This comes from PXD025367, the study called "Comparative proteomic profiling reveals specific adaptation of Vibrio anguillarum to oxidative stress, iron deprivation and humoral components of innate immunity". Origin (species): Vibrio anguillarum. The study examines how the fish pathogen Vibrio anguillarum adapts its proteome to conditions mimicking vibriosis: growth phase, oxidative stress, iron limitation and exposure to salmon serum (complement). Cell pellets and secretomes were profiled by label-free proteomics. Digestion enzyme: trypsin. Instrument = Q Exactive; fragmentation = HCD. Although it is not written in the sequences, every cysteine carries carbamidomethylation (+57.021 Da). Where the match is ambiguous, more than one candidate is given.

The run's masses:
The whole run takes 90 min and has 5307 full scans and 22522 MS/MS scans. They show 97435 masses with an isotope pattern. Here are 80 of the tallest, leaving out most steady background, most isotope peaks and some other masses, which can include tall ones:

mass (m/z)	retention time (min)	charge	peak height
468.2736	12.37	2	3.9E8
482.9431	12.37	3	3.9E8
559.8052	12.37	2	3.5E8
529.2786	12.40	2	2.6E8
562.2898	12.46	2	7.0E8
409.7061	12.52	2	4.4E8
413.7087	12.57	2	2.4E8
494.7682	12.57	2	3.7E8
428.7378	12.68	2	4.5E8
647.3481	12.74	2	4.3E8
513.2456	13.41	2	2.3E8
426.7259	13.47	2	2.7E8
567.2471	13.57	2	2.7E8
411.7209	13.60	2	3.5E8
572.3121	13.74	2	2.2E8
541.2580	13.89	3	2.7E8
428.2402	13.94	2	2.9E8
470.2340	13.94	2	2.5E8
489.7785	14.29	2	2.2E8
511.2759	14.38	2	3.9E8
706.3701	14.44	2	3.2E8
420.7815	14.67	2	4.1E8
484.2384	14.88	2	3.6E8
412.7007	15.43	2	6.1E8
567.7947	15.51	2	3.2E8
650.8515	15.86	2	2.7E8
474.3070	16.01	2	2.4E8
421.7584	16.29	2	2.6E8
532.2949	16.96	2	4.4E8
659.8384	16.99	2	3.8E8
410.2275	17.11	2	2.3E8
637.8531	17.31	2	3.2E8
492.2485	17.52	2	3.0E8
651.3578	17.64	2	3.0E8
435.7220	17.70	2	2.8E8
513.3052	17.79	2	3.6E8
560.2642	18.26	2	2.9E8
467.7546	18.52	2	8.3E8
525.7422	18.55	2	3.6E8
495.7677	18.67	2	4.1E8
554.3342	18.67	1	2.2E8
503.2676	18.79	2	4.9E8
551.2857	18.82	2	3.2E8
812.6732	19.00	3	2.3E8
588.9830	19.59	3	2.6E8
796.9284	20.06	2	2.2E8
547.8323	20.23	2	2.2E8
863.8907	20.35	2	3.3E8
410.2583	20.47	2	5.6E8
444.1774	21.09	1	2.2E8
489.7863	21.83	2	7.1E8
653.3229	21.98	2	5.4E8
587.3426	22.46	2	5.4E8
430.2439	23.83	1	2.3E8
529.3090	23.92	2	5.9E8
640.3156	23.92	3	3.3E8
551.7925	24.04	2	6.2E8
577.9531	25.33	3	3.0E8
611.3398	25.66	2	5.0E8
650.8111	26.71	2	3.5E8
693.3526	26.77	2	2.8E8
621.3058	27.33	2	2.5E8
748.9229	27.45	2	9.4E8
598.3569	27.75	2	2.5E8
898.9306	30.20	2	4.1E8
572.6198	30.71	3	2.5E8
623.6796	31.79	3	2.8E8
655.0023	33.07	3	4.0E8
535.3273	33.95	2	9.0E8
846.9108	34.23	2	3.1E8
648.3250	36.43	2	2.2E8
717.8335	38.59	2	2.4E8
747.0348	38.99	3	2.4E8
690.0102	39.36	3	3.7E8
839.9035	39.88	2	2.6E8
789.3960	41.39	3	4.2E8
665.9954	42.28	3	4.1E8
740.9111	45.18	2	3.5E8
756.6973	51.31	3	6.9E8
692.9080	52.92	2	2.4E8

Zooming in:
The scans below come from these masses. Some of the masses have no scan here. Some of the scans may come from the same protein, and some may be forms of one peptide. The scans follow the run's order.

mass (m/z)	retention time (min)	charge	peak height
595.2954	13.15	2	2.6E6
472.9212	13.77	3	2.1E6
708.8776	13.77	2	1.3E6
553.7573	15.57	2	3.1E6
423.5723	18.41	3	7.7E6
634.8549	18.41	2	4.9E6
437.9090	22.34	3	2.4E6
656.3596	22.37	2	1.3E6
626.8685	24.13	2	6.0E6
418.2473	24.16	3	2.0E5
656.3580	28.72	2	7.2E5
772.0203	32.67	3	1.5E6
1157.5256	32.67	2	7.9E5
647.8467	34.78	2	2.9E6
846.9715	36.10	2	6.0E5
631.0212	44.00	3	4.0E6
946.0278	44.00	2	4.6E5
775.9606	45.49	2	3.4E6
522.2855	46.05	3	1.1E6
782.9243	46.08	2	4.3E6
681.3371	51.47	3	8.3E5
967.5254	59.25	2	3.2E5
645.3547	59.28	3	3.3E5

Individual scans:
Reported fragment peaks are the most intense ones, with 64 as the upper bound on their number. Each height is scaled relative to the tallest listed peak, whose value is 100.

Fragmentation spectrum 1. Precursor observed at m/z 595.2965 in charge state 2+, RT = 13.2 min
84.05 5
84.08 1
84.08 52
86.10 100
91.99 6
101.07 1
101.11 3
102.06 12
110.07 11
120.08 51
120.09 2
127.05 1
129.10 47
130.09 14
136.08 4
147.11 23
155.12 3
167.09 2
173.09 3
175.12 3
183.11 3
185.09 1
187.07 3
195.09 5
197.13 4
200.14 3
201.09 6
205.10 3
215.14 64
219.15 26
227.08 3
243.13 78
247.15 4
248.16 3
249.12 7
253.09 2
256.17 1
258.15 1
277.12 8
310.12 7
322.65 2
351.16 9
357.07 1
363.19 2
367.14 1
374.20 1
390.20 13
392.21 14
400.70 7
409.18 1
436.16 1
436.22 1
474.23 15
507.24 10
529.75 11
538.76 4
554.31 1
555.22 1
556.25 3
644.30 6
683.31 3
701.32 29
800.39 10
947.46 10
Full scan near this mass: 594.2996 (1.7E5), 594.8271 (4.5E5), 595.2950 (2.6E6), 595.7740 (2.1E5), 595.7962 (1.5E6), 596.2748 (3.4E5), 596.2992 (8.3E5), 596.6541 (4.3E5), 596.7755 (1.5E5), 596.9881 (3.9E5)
Best candidate: IEFVGHDGSTK
Estimated confidence: 99%
From: Isocitrate dehydrogenase [NADP] (EAY07_01070, A0AAW4AU71)
Peak labels:
84.05 5 imm(E-H2O)
84.08 1 ?
84.08 52 imm(K-NH3)
86.10 100 imm(L/I)
91.99 6 ?
101.07 1 ?
101.11 3 imm(K)
102.06 12 imm(E)
110.07 11 imm(H)
120.08 51 imm(F)
120.09 2 ?
127.05 1 ?
129.10 47 y1-H2O
130.09 14 y1-NH3
136.08 4 ?
147.11 23 y1
155.12 3 ?
167.09 2 int. GH-CO
173.09 3 ?
175.12 3 ?
183.11 3 ?
185.09 1 ?
187.07 3 ?
195.09 5 int. GH
197.13 4 ?
200.14 3 ?
201.09 6 ?
205.10 3 ?
215.14 64 a2
219.15 26 int. FV-CO
227.08 3 ?
243.13 78 b2
247.15 4 int. FV
248.16 3 y2
249.12 7 int. EF-CO
253.09 2 int. HD
256.17 1 ?
258.15 1 ?
277.12 8 int. EF
310.12 7 int. GHD
322.65 2 y6++
351.16 9 y7++
357.07 1 ?
363.19 2 ?
367.14 1 int. GHDG
374.20 1 y4-H2O
390.20 13 b3
392.21 14 y4
400.70 7 y8++
409.18 1 int. VGHD
436.16 1 ?
436.22 1 ?
474.23 15 y9++
507.24 10 y5
529.75 11 y10-H2O++
538.76 4 y10++
554.31 1 ?
555.22 1 ?
556.25 3 ?
644.30 6 y6
683.31 3 y7-H2O
701.32 29 y7
800.39 10 y8
947.46 10 y9

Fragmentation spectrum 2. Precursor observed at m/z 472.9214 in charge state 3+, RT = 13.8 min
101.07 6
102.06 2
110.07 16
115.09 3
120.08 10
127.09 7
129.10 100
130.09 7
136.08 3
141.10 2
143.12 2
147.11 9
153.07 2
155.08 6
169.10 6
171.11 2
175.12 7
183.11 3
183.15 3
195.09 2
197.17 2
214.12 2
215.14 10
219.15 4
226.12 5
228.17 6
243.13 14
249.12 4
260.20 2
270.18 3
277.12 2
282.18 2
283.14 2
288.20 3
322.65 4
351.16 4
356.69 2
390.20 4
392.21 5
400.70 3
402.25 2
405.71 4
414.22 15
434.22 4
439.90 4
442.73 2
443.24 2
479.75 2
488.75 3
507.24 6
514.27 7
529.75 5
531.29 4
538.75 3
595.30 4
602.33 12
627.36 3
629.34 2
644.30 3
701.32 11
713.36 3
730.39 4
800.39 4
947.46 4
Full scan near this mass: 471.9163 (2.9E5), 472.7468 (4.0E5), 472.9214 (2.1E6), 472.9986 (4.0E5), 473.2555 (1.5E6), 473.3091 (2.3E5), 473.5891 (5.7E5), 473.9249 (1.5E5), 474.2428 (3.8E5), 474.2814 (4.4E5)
Compared with scan 1, the neutral mass is about 227.16 Da heavier. Recurring here: that scan's y6, y6++, y7, y7++, y8, y8++, y9 and y10++.
Best candidate: VKIEFVGHDGSTK
Estimated confidence: 99%
From: Isocitrate dehydrogenase [NADP] (EAY07_01070, A0AAW4AU71)
Peak labels:
101.07 6 ?
102.06 2 imm(E)
110.07 16 imm(H)
115.09 3 ?
120.08 10 imm(F)
127.09 7 ?
129.10 100 y1-H2O
130.09 7 y1-NH3
136.08 3 ?
141.10 2 ?
143.12 2 ?
147.11 9 y1
153.07 2 ?
155.08 6 ?
169.10 6 ?
171.11 2 ?
175.12 7 ?
183.11 3 ?
183.15 3 ?
195.09 2 ?
197.17 2 ?
214.12 2 ?
215.14 10 ?
219.15 4 ?
226.12 5 ?
228.17 6 b2
243.13 14 ?
249.12 4 ?
260.20 2 ?
270.18 3 ?
277.12 2 ?
282.18 2 ?
283.14 2 ?
288.20 3 ?
322.65 4 y6++
351.16 4 y7++
356.69 2 ?
390.20 4 int. IEF
392.21 5 y4
400.70 3 y8++
402.25 2 ?
405.71 4 ?
414.22 15 ?
434.22 4 ?
439.90 4 y12+++
442.73 2 ?
443.24 2 ?
479.75 2 ?
488.75 3 ?
507.24 6 y5
514.27 7 ?
529.75 5 y10-H2O++
531.29 4 ?
538.75 3 y10++
595.30 4 y11++
602.33 12 ?
627.36 3 ?
629.34 2 ?
644.30 3 y6
701.32 11 y7
713.36 3 ?
730.39 4 ?
800.39 4 y8
947.46 4 y9

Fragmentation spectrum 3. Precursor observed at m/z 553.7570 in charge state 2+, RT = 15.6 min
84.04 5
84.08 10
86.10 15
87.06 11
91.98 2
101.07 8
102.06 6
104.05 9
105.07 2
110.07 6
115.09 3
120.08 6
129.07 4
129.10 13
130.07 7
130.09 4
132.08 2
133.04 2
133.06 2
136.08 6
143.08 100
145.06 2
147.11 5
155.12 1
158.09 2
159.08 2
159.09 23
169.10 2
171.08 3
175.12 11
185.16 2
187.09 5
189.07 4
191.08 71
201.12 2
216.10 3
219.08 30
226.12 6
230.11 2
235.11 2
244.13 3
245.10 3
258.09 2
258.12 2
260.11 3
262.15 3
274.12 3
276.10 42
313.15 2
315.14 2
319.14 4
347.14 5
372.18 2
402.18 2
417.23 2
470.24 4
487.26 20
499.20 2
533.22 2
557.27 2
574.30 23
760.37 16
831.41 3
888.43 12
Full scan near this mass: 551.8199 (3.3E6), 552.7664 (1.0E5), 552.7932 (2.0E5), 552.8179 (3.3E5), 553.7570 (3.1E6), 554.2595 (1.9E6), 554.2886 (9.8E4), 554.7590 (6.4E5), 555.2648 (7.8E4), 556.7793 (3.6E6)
Best candidate: SMGAWSPQSR
Estimated confidence: 99%
From: Isocitrate dehydrogenase [NADP] (EAY07_01070, A0AAW4AU71)
Peak labels:
84.04 5 imm(Q-NH3)
84.08 10 ?
86.10 15 ?
87.06 11 ?
91.98 2 ?
101.07 8 imm(Q)
102.06 6 ?
104.05 9 imm(M)
105.07 2 ?
110.07 6 ?
115.09 3 ?
120.08 6 ?
129.07 4 int. GA
129.10 13 ?
130.07 7 ?
130.09 4 ?
132.08 2 ?
133.04 2 ?
133.06 2 ?
136.08 6 ?
143.08 100 ?
145.06 2 ?
147.11 5 ?
155.12 1 ?
158.09 2 y1-NH3
159.08 2 ?
159.09 23 imm(W)
169.10 2 ?
171.08 3 ?
175.12 11 y1
185.16 2 ?
187.09 5 ?
189.07 4 int. MG
191.08 71 a2
201.12 2 ?
216.10 3 int. QS
219.08 30 b2
226.12 6 int. PQ
230.11 2 ?
235.11 2 ?
244.13 3 ?
245.10 3 ?
258.09 2 b3-H2O
258.12 2 int. AW
260.11 3 int. MGA
262.15 3 y2
274.12 3 int. WS
276.10 42 b3
313.15 2 int. SPQ
315.14 2 int. GAW
319.14 4 a4
347.14 5 b4
372.18 2 y6-NH3++
402.18 2 int. GAWS
417.23 2 ?
470.24 4 y4-NH3
487.26 20 y4
499.20 2 ?
533.22 2 b5
557.27 2 y5-NH3
574.30 23 y5
760.37 16 y6
831.41 3 y7
888.43 12 y8

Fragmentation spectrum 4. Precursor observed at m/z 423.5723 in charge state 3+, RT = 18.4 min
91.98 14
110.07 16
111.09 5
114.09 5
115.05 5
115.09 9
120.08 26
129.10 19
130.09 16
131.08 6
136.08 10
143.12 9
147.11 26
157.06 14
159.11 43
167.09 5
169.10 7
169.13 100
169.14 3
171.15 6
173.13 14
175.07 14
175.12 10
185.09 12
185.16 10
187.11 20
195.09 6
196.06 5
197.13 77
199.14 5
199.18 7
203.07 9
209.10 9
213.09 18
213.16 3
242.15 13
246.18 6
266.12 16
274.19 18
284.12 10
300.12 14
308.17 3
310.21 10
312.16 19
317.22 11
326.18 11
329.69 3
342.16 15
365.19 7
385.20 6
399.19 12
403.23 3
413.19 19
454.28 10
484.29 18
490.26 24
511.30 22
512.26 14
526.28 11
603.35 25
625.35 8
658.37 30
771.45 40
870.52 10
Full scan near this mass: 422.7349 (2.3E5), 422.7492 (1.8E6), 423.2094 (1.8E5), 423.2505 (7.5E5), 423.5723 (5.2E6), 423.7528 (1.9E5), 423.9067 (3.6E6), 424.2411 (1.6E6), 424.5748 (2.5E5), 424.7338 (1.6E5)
Best candidate: VSDPVIFGHAVK
Estimated confidence: 99%
From: Isocitrate dehydrogenase [NADP] (EAY07_01070, A0AAW4AU71)
Peak labels:
91.98 14 ?
110.07 16 imm(H)
111.09 5 ?
114.09 5 ?
115.05 5 ?
115.09 9 ?
120.08 26 imm(F)
129.10 19 y1-H2O
130.09 16 y1-NH3
131.08 6 ?
136.08 10 ?
143.12 9 ?
147.11 26 y1
157.06 14 ?
159.11 43 y3++
167.09 5 ?
169.10 7 b2-H2O
169.13 100 ?
169.14 3 ?
171.15 6 ?
173.13 14 ?
175.07 14 ?
175.12 10 ?
185.09 12 ?
185.16 10 ?
187.11 20 b2
195.09 6 ?
196.06 5 ?
197.13 77 ?
199.14 5 ?
199.18 7 ?
203.07 9 ?
209.10 9 ?
213.09 18 ?
213.16 3 ?
242.15 13 ?
246.18 6 y2
266.12 16 int. GHA
274.19 18 ?
284.12 10 b3-H2O
300.12 14 int. SDP
308.17 3 int. HAV
310.21 10 int. PVI
312.16 19 int. DPV
317.22 11 y3
326.18 11 ?
329.69 3 y6++
342.16 15 int. FGH
365.19 7 int. GHAV
385.20 6 ?
399.19 12 b4
403.23 3 ?
413.19 19 int. FGHA
454.28 10 y4
484.29 18 y9++
490.26 24 ?
511.30 22 y5
512.26 14 b10++
526.28 11 ?
603.35 25 ?
625.35 8 ?
658.37 30 y6
771.45 40 y7
870.52 10 y8

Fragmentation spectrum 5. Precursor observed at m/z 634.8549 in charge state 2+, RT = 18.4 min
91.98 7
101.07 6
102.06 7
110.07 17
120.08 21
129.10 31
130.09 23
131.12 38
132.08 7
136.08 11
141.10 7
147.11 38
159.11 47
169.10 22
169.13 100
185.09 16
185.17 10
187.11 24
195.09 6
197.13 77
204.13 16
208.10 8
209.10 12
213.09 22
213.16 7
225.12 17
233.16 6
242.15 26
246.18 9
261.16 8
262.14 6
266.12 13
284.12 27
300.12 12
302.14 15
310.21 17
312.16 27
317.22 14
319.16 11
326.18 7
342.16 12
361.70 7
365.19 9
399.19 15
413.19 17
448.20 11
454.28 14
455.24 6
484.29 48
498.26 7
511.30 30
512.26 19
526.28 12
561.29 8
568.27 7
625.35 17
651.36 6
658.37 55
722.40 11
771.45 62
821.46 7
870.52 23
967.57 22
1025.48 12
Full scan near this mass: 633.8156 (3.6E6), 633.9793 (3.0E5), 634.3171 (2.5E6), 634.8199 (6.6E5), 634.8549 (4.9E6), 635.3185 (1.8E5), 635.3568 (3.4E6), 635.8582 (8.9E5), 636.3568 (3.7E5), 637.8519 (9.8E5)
The same neutral mass as scan 4, at another charge and at about the same time. Recurring here: that scan's y2, y3, y4, y5, y6, y7, y8 and y9++.
Best candidate: VSDPVIFGHAVK
Estimated confidence: 99%
From: Isocitrate dehydrogenase [NADP] (EAY07_01070, A0AAW4AU71)
Peak labels:
91.98 7 ?
101.07 6 ?
102.06 7 ?
110.07 17 imm(H)
120.08 21 imm(F)
129.10 31 y1-H2O
130.09 23 y1-NH3
131.12 38 ?
132.08 7 ?
136.08 11 ?
141.10 7 ?
147.11 38 y1
159.11 47 a2
169.10 22 b2-H2O
169.13 100 int. PV-CO
185.09 16 int. DP-CO
185.17 10 int. VI-CO
187.11 24 b2
195.09 6 int. GH
197.13 77 int. PV
204.13 16 ?
208.10 8 ?
209.10 12 int. HA
213.09 22 int. DP
213.16 7 int. VI
225.12 17 ?
233.16 6 int. IF-CO
242.15 26 ?
246.18 9 y2
261.16 8 int. IF
262.14 6 ?
266.12 13 int. GHA
284.12 27 b3-H2O
300.12 12 int. SDP
302.14 15 b3
310.21 17 int. PVI
312.16 27 int. DPV
317.22 14 y3
319.16 11 ?
326.18 7 ?
342.16 12 int. FGH
361.70 7 ?
365.19 9 int. GHAV
399.19 15 b4
413.19 17 int. FGHA
448.20 11 ?
454.28 14 y4
455.24 6 int. IFGH
484.29 48 y9++
498.26 7 b5
511.30 30 y5
512.26 19 b10++
526.28 12 ?
561.29 8 ?
568.27 7 ?
625.35 17 ?
651.36 6 int. PVIFGH
658.37 55 y6
722.40 11 ?
771.45 62 y7
821.46 7 ?
870.52 23 y8
967.57 22 y9
1025.48 12 ?
Probably mixed in: IQSETFIEDGK (2+, m/z 633.82): y2 204.13, b2 242.15, y3 319.16, y4 448.20, y5 561.29, y9 1025.48

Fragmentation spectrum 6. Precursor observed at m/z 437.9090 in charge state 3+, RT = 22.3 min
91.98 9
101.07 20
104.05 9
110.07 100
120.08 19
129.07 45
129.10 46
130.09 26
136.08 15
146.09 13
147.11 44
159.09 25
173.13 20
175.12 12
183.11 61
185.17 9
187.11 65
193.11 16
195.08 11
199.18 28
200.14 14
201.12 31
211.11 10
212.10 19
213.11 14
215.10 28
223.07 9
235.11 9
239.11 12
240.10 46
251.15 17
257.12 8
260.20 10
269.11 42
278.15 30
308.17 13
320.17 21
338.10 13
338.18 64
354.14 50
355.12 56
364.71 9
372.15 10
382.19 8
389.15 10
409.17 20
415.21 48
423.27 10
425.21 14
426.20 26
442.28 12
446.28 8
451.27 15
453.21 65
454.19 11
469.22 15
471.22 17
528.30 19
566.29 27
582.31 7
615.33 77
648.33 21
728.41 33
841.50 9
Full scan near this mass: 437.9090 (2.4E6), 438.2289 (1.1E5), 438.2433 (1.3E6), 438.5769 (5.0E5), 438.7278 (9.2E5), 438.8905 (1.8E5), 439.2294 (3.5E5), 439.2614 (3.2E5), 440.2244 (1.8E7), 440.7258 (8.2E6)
Best candidate: QQDVLLSLHMK
Estimated confidence: 99%
From: Isocitrate dehydrogenase [NADP] (EAY07_01070, A0AAW4AU71)
Peak labels:
91.98 9 ?
101.07 20 a1
104.05 9 imm(M)
110.07 100 imm(H)
120.08 19 ?
129.07 45 ?
129.10 46 y1-H2O
130.09 26 y1-NH3
136.08 15 ?
146.09 13 ?
147.11 44 y1
159.09 25 ?
173.13 20 int. LS-CO
175.12 12 ?
183.11 61 int. LS-H2O
185.17 9 ?
187.11 65 int. DV-CO
193.11 16 ?
195.08 11 ?
199.18 28 ?
200.14 14 ?
201.12 31 int. LS
211.11 10 ?
212.10 19 ?
213.11 14 ?
215.10 28 int. DV
223.07 9 ?
235.11 9 ?
239.11 12 b2-H2O
240.10 46 b2-NH3
251.15 17 int. LH
257.12 8 b2
260.20 10 ?
269.11 42 int. HM
278.15 30 y2
308.17 13 y5++
320.17 21 int. SLH-H2O
338.10 13 ?
338.18 64 int. SLH
354.14 50 b3-H2O
355.12 56 b3-NH3
364.71 9 y6++
372.15 10 b3
382.19 8 int. LHM
389.15 10 ?
409.17 20 ?
415.21 48 y3
423.27 10 ?
425.21 14 ?
426.20 26 ?
442.28 12 ?
446.28 8 ?
451.27 15 int. LSLH
453.21 65 b4-H2O
454.19 11 b4-NH3
469.22 15 int. SLHM
471.22 17 b4
528.30 19 y4
566.29 27 b5-H2O
582.31 7 ?
615.33 77 y5
648.33 21 ?
728.41 33 y6
841.50 9 y7

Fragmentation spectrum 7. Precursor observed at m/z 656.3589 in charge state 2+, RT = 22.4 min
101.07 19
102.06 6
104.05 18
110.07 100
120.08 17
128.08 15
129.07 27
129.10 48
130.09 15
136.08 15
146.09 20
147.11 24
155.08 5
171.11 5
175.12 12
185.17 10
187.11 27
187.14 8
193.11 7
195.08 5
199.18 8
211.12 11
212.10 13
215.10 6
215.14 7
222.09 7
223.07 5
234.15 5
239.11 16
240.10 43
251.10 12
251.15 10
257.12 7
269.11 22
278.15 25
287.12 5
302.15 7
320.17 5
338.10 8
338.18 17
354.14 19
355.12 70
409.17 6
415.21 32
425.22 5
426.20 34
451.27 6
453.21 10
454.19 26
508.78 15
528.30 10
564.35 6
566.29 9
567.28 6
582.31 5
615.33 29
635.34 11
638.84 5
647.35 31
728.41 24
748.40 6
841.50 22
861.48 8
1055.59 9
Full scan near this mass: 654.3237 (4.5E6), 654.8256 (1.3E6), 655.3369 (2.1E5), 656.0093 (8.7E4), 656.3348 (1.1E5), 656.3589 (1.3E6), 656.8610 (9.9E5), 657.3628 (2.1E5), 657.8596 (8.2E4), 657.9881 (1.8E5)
The same neutral mass as scan 6, at another charge and at about the same time. Shared peaks include that scan's b2, y1, y2, y3, y4, y5, y6 and y7.
Best candidate: QQDVLLSLHMK
Estimated confidence: 99%
From: Isocitrate dehydrogenase [NADP] (EAY07_01070, A0AAW4AU71)
Peak labels:
101.07 19 a1
102.06 6 ?
104.05 18 imm(M)
110.07 100 imm(H)
120.08 17 ?
128.08 15 ?
129.07 27 ?
129.10 48 y1-H2O
130.09 15 y1-NH3
136.08 15 ?
146.09 20 ?
147.11 24 y1
155.08 5 ?
171.11 5 ?
175.12 12 ?
185.17 10 ?
187.11 27 int. DV-CO
187.14 8 ?
193.11 7 ?
195.08 5 ?
199.18 8 ?
211.12 11 ?
212.10 13 ?
215.10 6 int. DV
215.14 7 ?
222.09 7 ?
223.07 5 ?
234.15 5 ?
239.11 16 b2-H2O
240.10 43 b2-NH3
251.10 12 ?
251.15 10 int. LH
257.12 7 b2
269.11 22 int. HM
278.15 25 y2
287.12 5 ?
302.15 7 ?
320.17 5 int. SLH-H2O
338.10 8 ?
338.18 17 int. SLH
354.14 19 b3-H2O
355.12 70 b3-NH3
409.17 6 ?
415.21 32 y3
425.22 5 ?
426.20 34 ?
451.27 6 int. LSLH
453.21 10 b4-H2O
454.19 26 b4-NH3
508.78 15 b9-H2O++
528.30 10 y4
564.35 6 ?
566.29 9 b5-H2O
567.28 6 b5-NH3
582.31 5 ?
615.33 29 y5
635.34 11 ?
638.84 5 ?
647.35 31 precursor-H2O++
728.41 24 y6
748.40 6 ?
841.50 22 y7
861.48 8 ?
1055.59 9 y9

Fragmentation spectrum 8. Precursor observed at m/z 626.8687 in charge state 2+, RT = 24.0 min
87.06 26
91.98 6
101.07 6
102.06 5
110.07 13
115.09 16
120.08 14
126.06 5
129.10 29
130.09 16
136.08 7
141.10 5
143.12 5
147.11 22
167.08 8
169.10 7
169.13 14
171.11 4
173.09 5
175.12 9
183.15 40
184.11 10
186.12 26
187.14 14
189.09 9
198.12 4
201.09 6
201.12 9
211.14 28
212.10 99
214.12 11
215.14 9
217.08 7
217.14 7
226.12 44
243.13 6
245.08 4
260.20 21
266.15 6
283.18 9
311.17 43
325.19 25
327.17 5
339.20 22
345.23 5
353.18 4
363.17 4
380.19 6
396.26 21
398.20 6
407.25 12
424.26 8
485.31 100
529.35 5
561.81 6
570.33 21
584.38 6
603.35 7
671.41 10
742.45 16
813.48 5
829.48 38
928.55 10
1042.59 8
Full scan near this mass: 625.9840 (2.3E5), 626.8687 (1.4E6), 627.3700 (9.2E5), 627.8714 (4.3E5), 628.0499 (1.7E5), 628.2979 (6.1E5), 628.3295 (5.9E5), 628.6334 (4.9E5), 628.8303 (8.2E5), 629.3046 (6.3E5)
Best candidate: LPNVSASVPQLK
Estimated confidence: 99%
From: Isocitrate dehydrogenase [NADP] (EAY07_01070, A0AAW4AU71)
Peak labels:
87.06 26 imm(N)
91.98 6 ?
101.07 6 imm(Q)
102.06 5 ?
110.07 13 ?
115.09 16 ?
120.08 14 ?
126.06 5 ?
129.10 29 y1-H2O
130.09 16 y1-NH3
136.08 7 ?
141.10 5 ?
143.12 5 ?
147.11 22 y1
167.08 8 ?
169.10 7 ?
169.13 14 ?
171.11 4 ?
173.09 5 ?
175.12 9 ?
183.15 40 a2
184.11 10 ?
186.12 26 ?
187.14 14 ?
189.09 9 ?
198.12 4 ?
201.09 6 ?
201.12 9 ?
211.14 28 b2
212.10 99 ?
214.12 11 ?
215.14 9 ?
217.08 7 ?
217.14 7 ?
226.12 44 ?
243.13 6 ?
245.08 4 ?
260.20 21 y2
266.15 6 ?
283.18 9 ?
311.17 43 int. PNV
325.19 25 b3
327.17 5 ?
339.20 22 int. PQL
345.23 5 ?
353.18 4 ?
363.17 4 ?
380.19 6 ?
396.26 21 a4
398.20 6 int. PNVS
407.25 12 ?
424.26 8 b4
485.31 100 y4
529.35 5 ?
561.81 6 y11-NH3++
570.33 21 y11++
584.38 6 y5
603.35 7 ?
671.41 10 y6
742.45 16 y7
813.48 5 ?
829.48 38 y8
928.55 10 y9
1042.59 8 y10

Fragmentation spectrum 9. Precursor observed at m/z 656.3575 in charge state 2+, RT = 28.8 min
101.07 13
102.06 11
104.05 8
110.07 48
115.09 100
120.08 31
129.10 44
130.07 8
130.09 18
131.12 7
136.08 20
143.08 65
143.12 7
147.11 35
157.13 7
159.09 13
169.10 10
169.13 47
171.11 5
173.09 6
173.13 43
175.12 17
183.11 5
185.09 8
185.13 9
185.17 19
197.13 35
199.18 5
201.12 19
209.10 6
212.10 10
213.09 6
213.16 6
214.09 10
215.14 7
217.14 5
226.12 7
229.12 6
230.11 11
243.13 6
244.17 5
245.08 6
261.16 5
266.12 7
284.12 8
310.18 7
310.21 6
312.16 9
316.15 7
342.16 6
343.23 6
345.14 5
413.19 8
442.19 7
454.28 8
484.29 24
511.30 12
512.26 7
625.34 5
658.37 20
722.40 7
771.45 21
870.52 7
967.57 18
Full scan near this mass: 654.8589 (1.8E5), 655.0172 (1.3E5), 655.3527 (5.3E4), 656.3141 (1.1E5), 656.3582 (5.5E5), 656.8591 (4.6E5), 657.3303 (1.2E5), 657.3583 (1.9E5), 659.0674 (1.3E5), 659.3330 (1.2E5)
Relative to scan 5, the neutral mass is about 43.01 Da heavier. Shared peaks include that scan's y1, y4, y5, y6, y7, y8, y9 and y9++. Moved by the same mass: scan 5's b2 to 230.11, b3 to 345.14, b4 to 442.19.
Best candidate: [+43.0058]-VSDPVIFGHAVK
Estimated confidence: 85%
From: Isocitrate dehydrogenase [NADP] (EAY07_01070, A0AAW4AU71)
Peak labels:
101.07 13 ?
102.06 11 ?
104.05 8 ?
110.07 48 imm(H)
115.09 100 a1
120.08 31 imm(F)
129.10 44 y1-H2O
130.07 8 ?
130.09 18 y1-NH3
131.12 7 ?
136.08 20 ?
143.08 65 b1
143.12 7 int. AV-CO
147.11 35 y1
157.13 7 ?
159.09 13 ?
169.10 10 ?
169.13 47 int. PV-CO
171.11 5 int. AV
173.09 6 ?
173.13 43 ?
175.12 17 ?
183.11 5 ?
185.09 8 int. DP-CO
185.13 9 ?
185.17 19 int. VI-CO
197.13 35 int. PV
199.18 5 ?
201.12 19 ?
209.10 6 int. HA
212.10 10 b2-H2O
213.09 6 int. DP
213.16 6 int. VI
214.09 10 ?
215.14 7 ?
217.14 5 ?
226.12 7 ?
229.12 6 ?
230.11 11 b2
243.13 6 ?
244.17 5 ?
245.08 6 ?
261.16 5 ?
266.12 7 int. GHA
284.12 8 ?
310.18 7 ?
310.21 6 int. PVI
312.16 9 int. DPV
316.15 7 ?
342.16 6 int. FGH
343.23 6 ?
345.14 5 b3
413.19 8 int. FGHA
442.19 7 b4
454.28 8 y4
484.29 24 y9++
511.30 12 y5
512.26 7 ?
625.34 5 ?
658.37 20 y6
722.40 7 ?
771.45 21 y7
870.52 7 y8
967.57 18 y9

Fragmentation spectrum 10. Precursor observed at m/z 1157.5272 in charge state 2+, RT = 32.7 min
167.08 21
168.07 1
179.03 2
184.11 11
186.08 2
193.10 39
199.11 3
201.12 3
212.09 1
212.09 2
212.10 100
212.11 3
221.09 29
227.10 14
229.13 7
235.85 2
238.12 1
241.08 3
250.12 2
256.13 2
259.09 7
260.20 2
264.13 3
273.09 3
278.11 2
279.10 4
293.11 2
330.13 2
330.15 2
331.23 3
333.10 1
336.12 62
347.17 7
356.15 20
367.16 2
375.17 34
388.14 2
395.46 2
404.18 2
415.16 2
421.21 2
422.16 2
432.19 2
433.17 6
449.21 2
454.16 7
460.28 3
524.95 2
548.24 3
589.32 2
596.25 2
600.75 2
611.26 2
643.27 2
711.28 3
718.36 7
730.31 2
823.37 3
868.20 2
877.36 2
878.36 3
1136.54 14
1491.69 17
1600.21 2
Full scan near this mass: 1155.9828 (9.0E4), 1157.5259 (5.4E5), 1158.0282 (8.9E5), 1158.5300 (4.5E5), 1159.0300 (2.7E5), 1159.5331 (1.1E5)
Best candidate: GYDLPNYPEEPSAYEEEAIK
Estimated confidence: 99%
From: Isocitrate dehydrogenase [NADP] (EAY07_01070, A0AAW4AU71)
Peak labels:
167.08 21 ?
168.07 1 ?
179.03 2 ?
184.11 11 ?
186.08 2 ?
193.10 39 a2
199.11 3 ?
201.12 3 ?
212.09 1 ?
212.09 2 ?
212.10 100 ?
212.11 3 ?
221.09 29 b2
227.10 14 ?
229.13 7 ?
235.85 2 ?
238.12 1 int. PSA-H2O
241.08 3 ?
250.12 2 ?
256.13 2 int. PSA
259.09 7 ?
260.20 2 y2
264.13 3 ?
273.09 3 ?
278.11 2 ?
279.10 4 ?
293.11 2 ?
330.13 2 int. EEA
330.15 2 ?
331.23 3 y3
333.10 1 ?
336.12 62 b3
347.17 7 ?
356.15 20 int. PEE
367.16 2 ?
375.17 34 int. PNY
388.14 2 int. EEE
395.46 2 ?
404.18 2 ?
415.16 2 ?
421.21 2 a4
422.16 2 int. YEE
432.19 2 ?
433.17 6 ?
449.21 2 b4
454.16 7 ?
460.28 3 y4
524.95 2 ?
548.24 3 int. PSAYE
589.32 2 y5
596.25 2 ?
600.75 2 ?
611.26 2 int. PEEPSA
643.27 2 b6-NH3
711.28 3 ?
718.36 7 y6
730.31 2 int. PNYPEE
823.37 3 b7
868.20 2 ?
877.36 2 ?
878.36 3 ?
1136.54 14 y10
1491.69 17 y13
1600.21 2 ?

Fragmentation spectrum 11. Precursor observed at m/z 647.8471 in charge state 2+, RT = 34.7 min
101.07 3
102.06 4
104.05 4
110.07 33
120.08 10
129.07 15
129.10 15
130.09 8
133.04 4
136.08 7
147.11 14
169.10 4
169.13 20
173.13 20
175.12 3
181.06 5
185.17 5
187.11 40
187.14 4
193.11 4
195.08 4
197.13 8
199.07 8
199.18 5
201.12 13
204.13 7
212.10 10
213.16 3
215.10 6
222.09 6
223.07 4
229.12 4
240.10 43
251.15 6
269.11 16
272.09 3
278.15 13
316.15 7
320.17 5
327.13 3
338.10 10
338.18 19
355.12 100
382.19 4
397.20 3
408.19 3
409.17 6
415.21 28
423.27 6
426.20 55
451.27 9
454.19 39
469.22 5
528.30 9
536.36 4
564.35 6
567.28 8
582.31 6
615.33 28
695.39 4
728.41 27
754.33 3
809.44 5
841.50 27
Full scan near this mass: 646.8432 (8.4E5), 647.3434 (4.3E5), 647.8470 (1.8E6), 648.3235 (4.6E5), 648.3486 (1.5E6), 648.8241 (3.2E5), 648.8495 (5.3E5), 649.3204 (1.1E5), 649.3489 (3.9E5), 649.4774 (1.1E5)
Against scan 7, this peptide measures about 17.02 Da lighter. Shared peaks include that scan's y1, y2, y3, y4, y5, y6 and y7. Moved by the same mass: that scan's b2 to 240.10.
Best candidate: [-17.0265]-QQDVLLSLHMK
Estimated confidence: 99%
From: Isocitrate dehydrogenase [NADP] (EAY07_01070, A0AAW4AU71)
Peak labels:
101.07 3 imm(Q)
102.06 4 ?
104.05 4 imm(M)
110.07 33 imm(H)
120.08 10 ?
129.07 15 ?
129.10 15 y1-H2O
130.09 8 y1-NH3
133.04 4 ?
136.08 7 ?
147.11 14 y1
169.10 4 ?
169.13 20 ?
173.13 20 int. LS-CO
175.12 3 ?
181.06 5 ?
185.17 5 int. VL-CO
187.11 40 int. DV-CO
187.14 4 ?
193.11 4 ?
195.08 4 ?
197.13 8 ?
199.07 8 ?
199.18 5 ?
201.12 13 int. LS
204.13 7 ?
212.10 10 a2
213.16 3 int. VL
215.10 6 int. DV
222.09 6 b2-H2O
223.07 4 b2-NH3
229.12 4 ?
240.10 43 b2
251.15 6 int. LH
269.11 16 int. HM
272.09 3 ?
278.15 13 y2
316.15 7 ?
320.17 5 int. SLH-H2O
327.13 3 a3
338.10 10 b3-NH3
338.18 19 int. SLH
355.12 100 b3
382.19 4 int. LHM
397.20 3 y3-H2O
408.19 3 ?
409.17 6 ?
415.21 28 y3
423.27 6 ?
426.20 55 a4
451.27 9 int. LSLH
454.19 39 b4
469.22 5 int. SLHM
528.30 9 y4
536.36 4 ?
564.35 6 ?
567.28 8 b5
582.31 6 ?
615.33 28 y5
695.39 4 ?
728.41 27 y6
754.33 3 ?
809.44 5 ?
841.50 27 y7

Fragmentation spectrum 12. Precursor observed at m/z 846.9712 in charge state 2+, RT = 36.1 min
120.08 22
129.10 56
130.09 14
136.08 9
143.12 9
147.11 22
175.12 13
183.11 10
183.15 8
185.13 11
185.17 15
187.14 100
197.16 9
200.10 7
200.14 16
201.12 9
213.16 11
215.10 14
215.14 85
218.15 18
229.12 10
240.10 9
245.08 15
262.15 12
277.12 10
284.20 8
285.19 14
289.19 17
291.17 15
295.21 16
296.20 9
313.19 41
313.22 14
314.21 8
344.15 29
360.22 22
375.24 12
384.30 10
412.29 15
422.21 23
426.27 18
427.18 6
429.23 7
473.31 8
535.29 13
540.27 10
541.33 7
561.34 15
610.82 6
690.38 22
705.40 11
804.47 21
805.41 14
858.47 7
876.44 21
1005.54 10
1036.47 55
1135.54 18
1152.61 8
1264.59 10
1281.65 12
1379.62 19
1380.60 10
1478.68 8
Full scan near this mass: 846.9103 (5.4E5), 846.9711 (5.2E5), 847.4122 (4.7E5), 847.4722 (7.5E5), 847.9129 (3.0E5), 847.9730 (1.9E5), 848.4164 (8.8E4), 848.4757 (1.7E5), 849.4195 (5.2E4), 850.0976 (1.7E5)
Best candidate: KALVEFFEQQIAAAK
Estimated confidence: 99%
From: Isocitrate dehydrogenase [NADP] (EAY07_01070, A0AAW4AU71)
Peak labels:
120.08 22 imm(F)
129.10 56 y1-H2O
130.09 14 y1-NH3
136.08 9 ?
143.12 9 ?
147.11 22 y1
175.12 13 ?
183.11 10 b2-NH3
183.15 8 ?
185.13 11 ?
185.17 15 ?
187.14 100 ?
197.16 9 ?
200.10 7 ?
200.14 16 b2
201.12 9 y2-NH3
213.16 11 ?
215.10 14 ?
215.14 85 ?
218.15 18 y2
229.12 10 ?
240.10 9 ?
245.08 15 ?
262.15 12 ?
277.12 10 ?
284.20 8 int. ALV
285.19 14 ?
289.19 17 y3
291.17 15 ?
295.21 16 b3-H2O
296.20 9 b3-NH3
313.19 41 int. QIA
313.22 14 b3
314.21 8 ?
344.15 29 ?
360.22 22 y4
375.24 12 ?
384.30 10 a4
412.29 15 b4
422.21 23 ?
426.27 18 ?
427.18 6 ?
429.23 7 ?
473.31 8 y5
535.29 13 ?
540.27 10 ?
541.33 7 b5
561.34 15 ?
610.82 6 b10++
690.38 22 ?
705.40 11 ?
804.47 21 ?
805.41 14 ?
858.47 7 y8
876.44 21 ?
1005.54 10 y9
1036.47 55 ?
1135.54 18 ?
1152.61 8 y10
1264.59 10 ?
1281.65 12 y11
1379.62 19 ?
1380.60 10 ?
1478.68 8 ?
Probably mixed in: TLVDEVCADESVLSR (2+, m/z 846.91): y1 175.12, b2 215.14, y2 262.15, b3 314.21, y3 375.24, b4 429.23, y5 561.34, y6 690.38, y7 805.41, y8 876.44, y9 1036.47, y10 1135.54, y11 1264.59, y12 1379.62, y13 1478.68

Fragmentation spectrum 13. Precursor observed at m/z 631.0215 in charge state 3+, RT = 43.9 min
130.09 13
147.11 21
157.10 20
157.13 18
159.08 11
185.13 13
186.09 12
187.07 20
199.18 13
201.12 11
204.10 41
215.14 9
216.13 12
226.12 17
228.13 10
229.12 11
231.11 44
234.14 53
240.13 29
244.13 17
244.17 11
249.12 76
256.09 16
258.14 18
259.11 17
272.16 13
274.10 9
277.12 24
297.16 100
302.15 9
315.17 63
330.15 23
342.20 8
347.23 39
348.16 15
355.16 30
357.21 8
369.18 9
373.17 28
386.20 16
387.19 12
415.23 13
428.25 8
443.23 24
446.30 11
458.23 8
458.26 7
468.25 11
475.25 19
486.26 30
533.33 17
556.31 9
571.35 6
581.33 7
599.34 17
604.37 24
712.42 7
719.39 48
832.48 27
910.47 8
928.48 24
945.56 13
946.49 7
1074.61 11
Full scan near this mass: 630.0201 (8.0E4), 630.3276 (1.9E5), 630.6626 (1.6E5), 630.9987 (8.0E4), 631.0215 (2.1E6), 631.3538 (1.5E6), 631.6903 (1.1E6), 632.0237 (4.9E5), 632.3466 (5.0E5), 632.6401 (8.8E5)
Best candidate: EFALLDKEIIDASVLSK
Estimated confidence: 99%
From: Isocitrate dehydrogenase [NADP] (EAY07_01070, A0AAW4AU71)
Peak labels:
130.09 13 y1-NH3
147.11 21 y1
157.10 20 ?
157.13 18 ?
159.08 11 ?
185.13 13 ?
186.09 12 ?
187.07 20 ?
199.18 13 ?
201.12 11 ?
204.10 41 ?
215.14 9 y4-NH3++
216.13 12 y2-H2O
226.12 17 ?
228.13 10 ?
229.12 11 ?
231.11 44 ?
234.14 53 y2
240.13 29 int. ASV-H2O
244.13 17 ?
244.17 11 ?
249.12 76 a2
256.09 16 int. DAS-H2O
258.14 18 int. ASV
259.11 17 b2-H2O
272.16 13 ?
274.10 9 int. DAS
277.12 24 b2
297.16 100 ?
302.15 9 ?
315.17 63 ?
330.15 23 b3-H2O
342.20 8 int. LLD
347.23 39 y3
348.16 15 b3
355.16 30 int. DKE-H2O
357.21 8 int. LDK
369.18 9 ?
373.17 28 int. DKE
386.20 16 ?
387.19 12 int. IDAS
415.23 13 ?
428.25 8 ?
443.23 24 b4-H2O
446.30 11 y4
458.23 8 ?
458.26 7 ?
468.25 11 ?
475.25 19 ?
486.26 30 int. LDKE
533.33 17 y5
556.31 9 b5-H2O
571.35 6 ?
581.33 7 ?
599.34 17 ?
604.37 24 y6
712.42 7 ?
719.39 48 y7
832.48 27 y8
910.47 8 ?
928.48 24 b8-H2O
945.56 13 y9
946.49 7 b8
1074.61 11 y10

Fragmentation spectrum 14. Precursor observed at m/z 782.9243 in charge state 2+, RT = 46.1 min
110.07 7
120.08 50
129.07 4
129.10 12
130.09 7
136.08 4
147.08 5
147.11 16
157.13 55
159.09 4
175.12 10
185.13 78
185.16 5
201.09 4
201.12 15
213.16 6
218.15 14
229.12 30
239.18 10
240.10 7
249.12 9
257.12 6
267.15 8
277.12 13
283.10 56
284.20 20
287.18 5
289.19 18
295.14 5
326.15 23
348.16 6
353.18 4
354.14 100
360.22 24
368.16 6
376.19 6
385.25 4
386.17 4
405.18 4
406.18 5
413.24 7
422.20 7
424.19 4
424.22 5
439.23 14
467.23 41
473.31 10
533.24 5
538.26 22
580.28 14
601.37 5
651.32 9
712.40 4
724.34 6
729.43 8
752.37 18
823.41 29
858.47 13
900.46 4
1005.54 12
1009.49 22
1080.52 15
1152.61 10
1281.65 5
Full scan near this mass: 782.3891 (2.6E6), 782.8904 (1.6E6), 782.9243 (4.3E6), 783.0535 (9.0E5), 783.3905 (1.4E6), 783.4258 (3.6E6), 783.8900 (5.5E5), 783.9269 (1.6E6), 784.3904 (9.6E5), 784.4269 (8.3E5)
Compared with scan 12, this peptide measures about 128.09 Da lighter. Recurring here: that scan's y2, y3, y4, y5, y8, y9, y10 and y11. Shifted by that mass: scan 12's b3 to 185.13 (b2 here), b4 to 284.20 (b3 here), b5 to 413.24 (b4 here).
Best candidate: ALVEFFEQQIAAAK
Estimated confidence: 99%
From: Isocitrate dehydrogenase [NADP] (EAY07_01070, A0AAW4AU71)
Peak labels:
110.07 7 ?
120.08 50 imm(F)
129.07 4 ?
129.10 12 y1-H2O
130.09 7 y1-NH3
136.08 4 ?
147.08 5 ?
147.11 16 y1
157.13 55 a2
159.09 4 ?
175.12 10 ?
185.13 78 b2
185.16 5 ?
201.09 4 ?
201.12 15 y2-NH3
213.16 6 ?
218.15 14 y2
229.12 30 ?
239.18 10 ?
240.10 7 ?
249.12 9 ?
257.12 6 ?
267.15 8 ?
277.12 13 ?
283.10 56 ?
284.20 20 b3
287.18 5 ?
289.19 18 y3
295.14 5 ?
326.15 23 ?
348.16 6 ?
353.18 4 ?
354.14 100 ?
360.22 24 y4
368.16 6 int. EQQ-H2O
376.19 6 int. VEF
385.25 4 a4
386.17 4 int. EQQ
405.18 4 int. FEQ
406.18 5 int. EFF-H2O
413.24 7 b4
422.20 7 ?
424.19 4 int. EFF
424.22 5 ?
439.23 14 ?
467.23 41 ?
473.31 10 y5
533.24 5 int. FEQQ
538.26 22 ?
580.28 14 ?
601.37 5 y6
651.32 9 ?
712.40 4 y7-NH3
724.34 6 ?
729.43 8 y7
752.37 18 ?
823.41 29 ?
858.47 13 y8
900.46 4 ?
1005.54 12 y9
1009.49 22 ?
1080.52 15 ?
1152.61 10 y10
1281.65 5 y11

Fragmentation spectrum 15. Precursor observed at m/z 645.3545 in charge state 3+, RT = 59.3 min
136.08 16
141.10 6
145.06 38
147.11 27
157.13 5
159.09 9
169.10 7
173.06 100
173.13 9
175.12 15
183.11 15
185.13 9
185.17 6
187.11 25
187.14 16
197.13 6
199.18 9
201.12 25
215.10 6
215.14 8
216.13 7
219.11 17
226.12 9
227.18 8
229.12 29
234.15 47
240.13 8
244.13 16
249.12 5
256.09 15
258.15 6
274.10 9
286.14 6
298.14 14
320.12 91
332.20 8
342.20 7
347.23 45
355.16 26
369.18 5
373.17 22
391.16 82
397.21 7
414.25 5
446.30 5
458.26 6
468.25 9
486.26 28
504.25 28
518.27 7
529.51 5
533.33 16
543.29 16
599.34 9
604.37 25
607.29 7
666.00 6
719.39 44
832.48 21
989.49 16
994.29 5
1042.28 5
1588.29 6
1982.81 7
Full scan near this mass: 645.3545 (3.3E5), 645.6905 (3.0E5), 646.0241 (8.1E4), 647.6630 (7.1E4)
Compared with scan 13, the neutral mass is about 43.00 Da heavier. Shared peaks include scan 13's y1, y2, y3, y4, y5, y6, y7 and y8. Moved by the same mass: scan 13's b2 to 320.12, b3 to 391.16, b8 to 989.49.
Best candidate: [+43.0058]-EFALLDKEIIDASVLSK
Estimated confidence: 90%
From: Isocitrate dehydrogenase [NADP] (EAY07_01070, A0AAW4AU71)
Peak labels:
136.08 16 ?
141.10 6 ?
145.06 38 a1
147.11 27 y1
157.13 5 int. AL-CO
159.09 9 ?
169.10 7 int. SV-H2O
173.06 100 b1
173.13 9 int. LS-CO
175.12 15 ?
183.11 15 int. LS-H2O
185.13 9 int. AL
185.17 6 ?
187.11 25 int. SV
187.14 16 ?
197.13 6 ?
199.18 9 int. LL-CO
201.12 25 int. LS
215.10 6 ?
215.14 8 y4-NH3++
216.13 7 y2-H2O
219.11 17 int. FA
226.12 9 ?
227.18 8 int. LL
229.12 29 int. LD
234.15 47 y2
240.13 8 int. KE-H2O
244.13 16 int. DK
249.12 5 ?
256.09 15 int. DAS-H2O
258.15 6 int. KE
274.10 9 int. DAS
286.14 6 ?
298.14 14 ?
320.12 91 b2
332.20 8 int. FAL
342.20 7 int. LLD
347.23 45 y3
355.16 26 int. DKE-H2O
369.18 5 ?
373.17 22 int. DKE
391.16 82 b3
397.21 7 ?
414.25 5 ?
446.30 5 y4
458.26 6 ?
468.25 9 ?
486.26 28 int. LDKE
504.25 28 b4
518.27 7 ?
529.51 5 ?
533.33 16 y5
543.29 16 ?
599.34 9 ?
604.37 25 y6
607.29 7 ?
666.00 6 ?
719.39 44 y7
832.48 21 y8
989.49 16 b8
994.29 5 ?
1042.28 5 ?
1588.29 6 ?
1982.81 7 ?

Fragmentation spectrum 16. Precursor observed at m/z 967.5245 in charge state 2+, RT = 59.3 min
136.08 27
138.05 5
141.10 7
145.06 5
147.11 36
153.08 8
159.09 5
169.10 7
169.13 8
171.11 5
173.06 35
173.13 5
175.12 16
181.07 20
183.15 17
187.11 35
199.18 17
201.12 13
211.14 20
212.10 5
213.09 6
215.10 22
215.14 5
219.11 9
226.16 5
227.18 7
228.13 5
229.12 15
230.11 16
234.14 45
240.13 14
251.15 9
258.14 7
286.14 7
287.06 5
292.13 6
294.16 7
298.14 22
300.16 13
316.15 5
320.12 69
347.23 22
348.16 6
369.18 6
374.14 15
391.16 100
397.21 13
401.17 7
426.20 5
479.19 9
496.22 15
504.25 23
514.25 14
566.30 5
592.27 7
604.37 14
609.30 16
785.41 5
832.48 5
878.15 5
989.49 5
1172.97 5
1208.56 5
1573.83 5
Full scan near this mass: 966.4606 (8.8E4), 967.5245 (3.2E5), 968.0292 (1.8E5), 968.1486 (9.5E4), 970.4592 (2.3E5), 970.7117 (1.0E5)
The same neutral mass as scan 15, at another charge and at about the same time. The peaks in common include scan 15's b3, b4, b8, y1, y2, y3, y6 and y8.
Best candidate: [+43.0058]-EFALLDKEIIDASVLSK
Estimated confidence: 90%
From: Isocitrate dehydrogenase [NADP] (EAY07_01070, A0AAW4AU71)
Peak labels:
136.08 27 ?
138.05 5 ?
141.10 7 ?
145.06 5 a1
147.11 36 y1
153.08 8 ?
159.09 5 ?
169.10 7 int. SV-H2O
169.13 8 ?
171.11 5 ?
173.06 35 b1
173.13 5 int. LS-CO
175.12 16 ?
181.07 20 ?
183.15 17 ?
187.11 35 int. SV
199.18 17 int. LL-CO
201.12 13 int. LS
211.14 20 ?
212.10 5 ?
213.09 6 ?
215.10 22 ?
215.14 5 ?
219.11 9 int. FA
226.16 5 ?
227.18 7 int. LL
228.13 5 ?
229.12 15 int. LD
230.11 16 ?
234.14 45 y2
240.13 14 int. KE-H2O
251.15 9 ?
258.14 7 int. KE
286.14 7 ?
287.06 5 ?
292.13 6 a2
294.16 7 ?
298.14 22 ?
300.16 13 int. IDA
316.15 5 ?
320.12 69 b2
347.23 22 y3
348.16 6 ?
369.18 6 ?
374.14 15 ?
391.16 100 b3
397.21 13 ?
401.17 7 ?
426.20 5 ?
479.19 9 ?
496.22 15 ?
504.25 23 b4
514.25 14 ?
566.30 5 ?
592.27 7 ?
604.37 14 y6
609.30 16 ?
785.41 5 b14-H2O++
832.48 5 y8
878.15 5 ?
989.49 5 b8
1172.97 5 ?
1208.56 5 ?
1573.83 5 ?

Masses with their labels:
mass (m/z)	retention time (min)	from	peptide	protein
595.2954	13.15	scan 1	IEFVGHDGSTK	Isocitrate dehydrogenase [NADP] (A0AAW4AU71)
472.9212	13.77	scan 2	VKIEFVGHDGSTK	Isocitrate dehydrogenase [NADP] (A0AAW4AU71)
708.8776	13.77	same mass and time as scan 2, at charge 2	VKIEFVGHDGSTK	Isocitrate dehydrogenase [NADP] (A0AAW4AU71)
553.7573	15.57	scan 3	SMGAWSPQSR	Isocitrate dehydrogenase [NADP] (A0AAW4AU71)
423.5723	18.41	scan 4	VSDPVIFGHAVK	Isocitrate dehydrogenase [NADP] (A0AAW4AU71)
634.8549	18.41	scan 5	VSDPVIFGHAVK	Isocitrate dehydrogenase [NADP] (A0AAW4AU71)
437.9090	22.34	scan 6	QQDVLLSLHMK	Isocitrate dehydrogenase [NADP] (A0AAW4AU71)
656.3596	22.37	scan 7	QQDVLLSLHMK	Isocitrate dehydrogenase [NADP] (A0AAW4AU71)
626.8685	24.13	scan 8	LPNVSASVPQLK	Isocitrate dehydrogenase [NADP] (A0AAW4AU71)
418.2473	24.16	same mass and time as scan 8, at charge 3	LPNVSASVPQLK	Isocitrate dehydrogenase [NADP] (A0AAW4AU71)
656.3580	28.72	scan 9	[+43.0058]-VSDPVIFGHAVK	Isocitrate dehydrogenase [NADP] (A0AAW4AU71)
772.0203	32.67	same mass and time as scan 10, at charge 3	GYDLPNYPEEPSAYEEEAIK	Isocitrate dehydrogenase [NADP] (A0AAW4AU71)
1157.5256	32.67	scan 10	GYDLPNYPEEPSAYEEEAIK	Isocitrate dehydrogenase [NADP] (A0AAW4AU71)
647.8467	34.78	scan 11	[-17.0265]-QQDVLLSLHMK	Isocitrate dehydrogenase [NADP] (A0AAW4AU71)
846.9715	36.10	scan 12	KALVEFFEQQIAAAK	Isocitrate dehydrogenase [NADP] (A0AAW4AU71)
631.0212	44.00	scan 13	EFALLDKEIIDASVLSK	Isocitrate dehydrogenase [NADP] (A0AAW4AU71)
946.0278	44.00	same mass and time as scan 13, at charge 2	EFALLDKEIIDASVLSK	Isocitrate dehydrogenase [NADP] (A0AAW4AU71)
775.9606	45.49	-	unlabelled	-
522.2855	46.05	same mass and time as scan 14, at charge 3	ALVEFFEQQIAAAK	Isocitrate dehydrogenase [NADP] (A0AAW4AU71)
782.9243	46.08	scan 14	ALVEFFEQQIAAAK	Isocitrate dehydrogenase [NADP] (A0AAW4AU71)
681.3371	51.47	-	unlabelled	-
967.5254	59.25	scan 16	[+43.0058]-EFALLDKEIIDASVLSK	Isocitrate dehydrogenase [NADP] (A0AAW4AU71)
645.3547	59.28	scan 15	[+43.0058]-EFALLDKEIIDASVLSK	Isocitrate dehydrogenase [NADP] (A0AAW4AU71)

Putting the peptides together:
- Scans 1, 2, 3, 4, 5, 6, 7, 8, 9, 10, 11, 12, 13, 14, 15 and 16: 10 peptides of Isocitrate dehydrogenase [NADP] (EAY07_01070, A0AAW4AU71). These scans cover residues 85-96, 106-125, 163-172, 198-210, 215-257 and 263-274 of its 741 residues.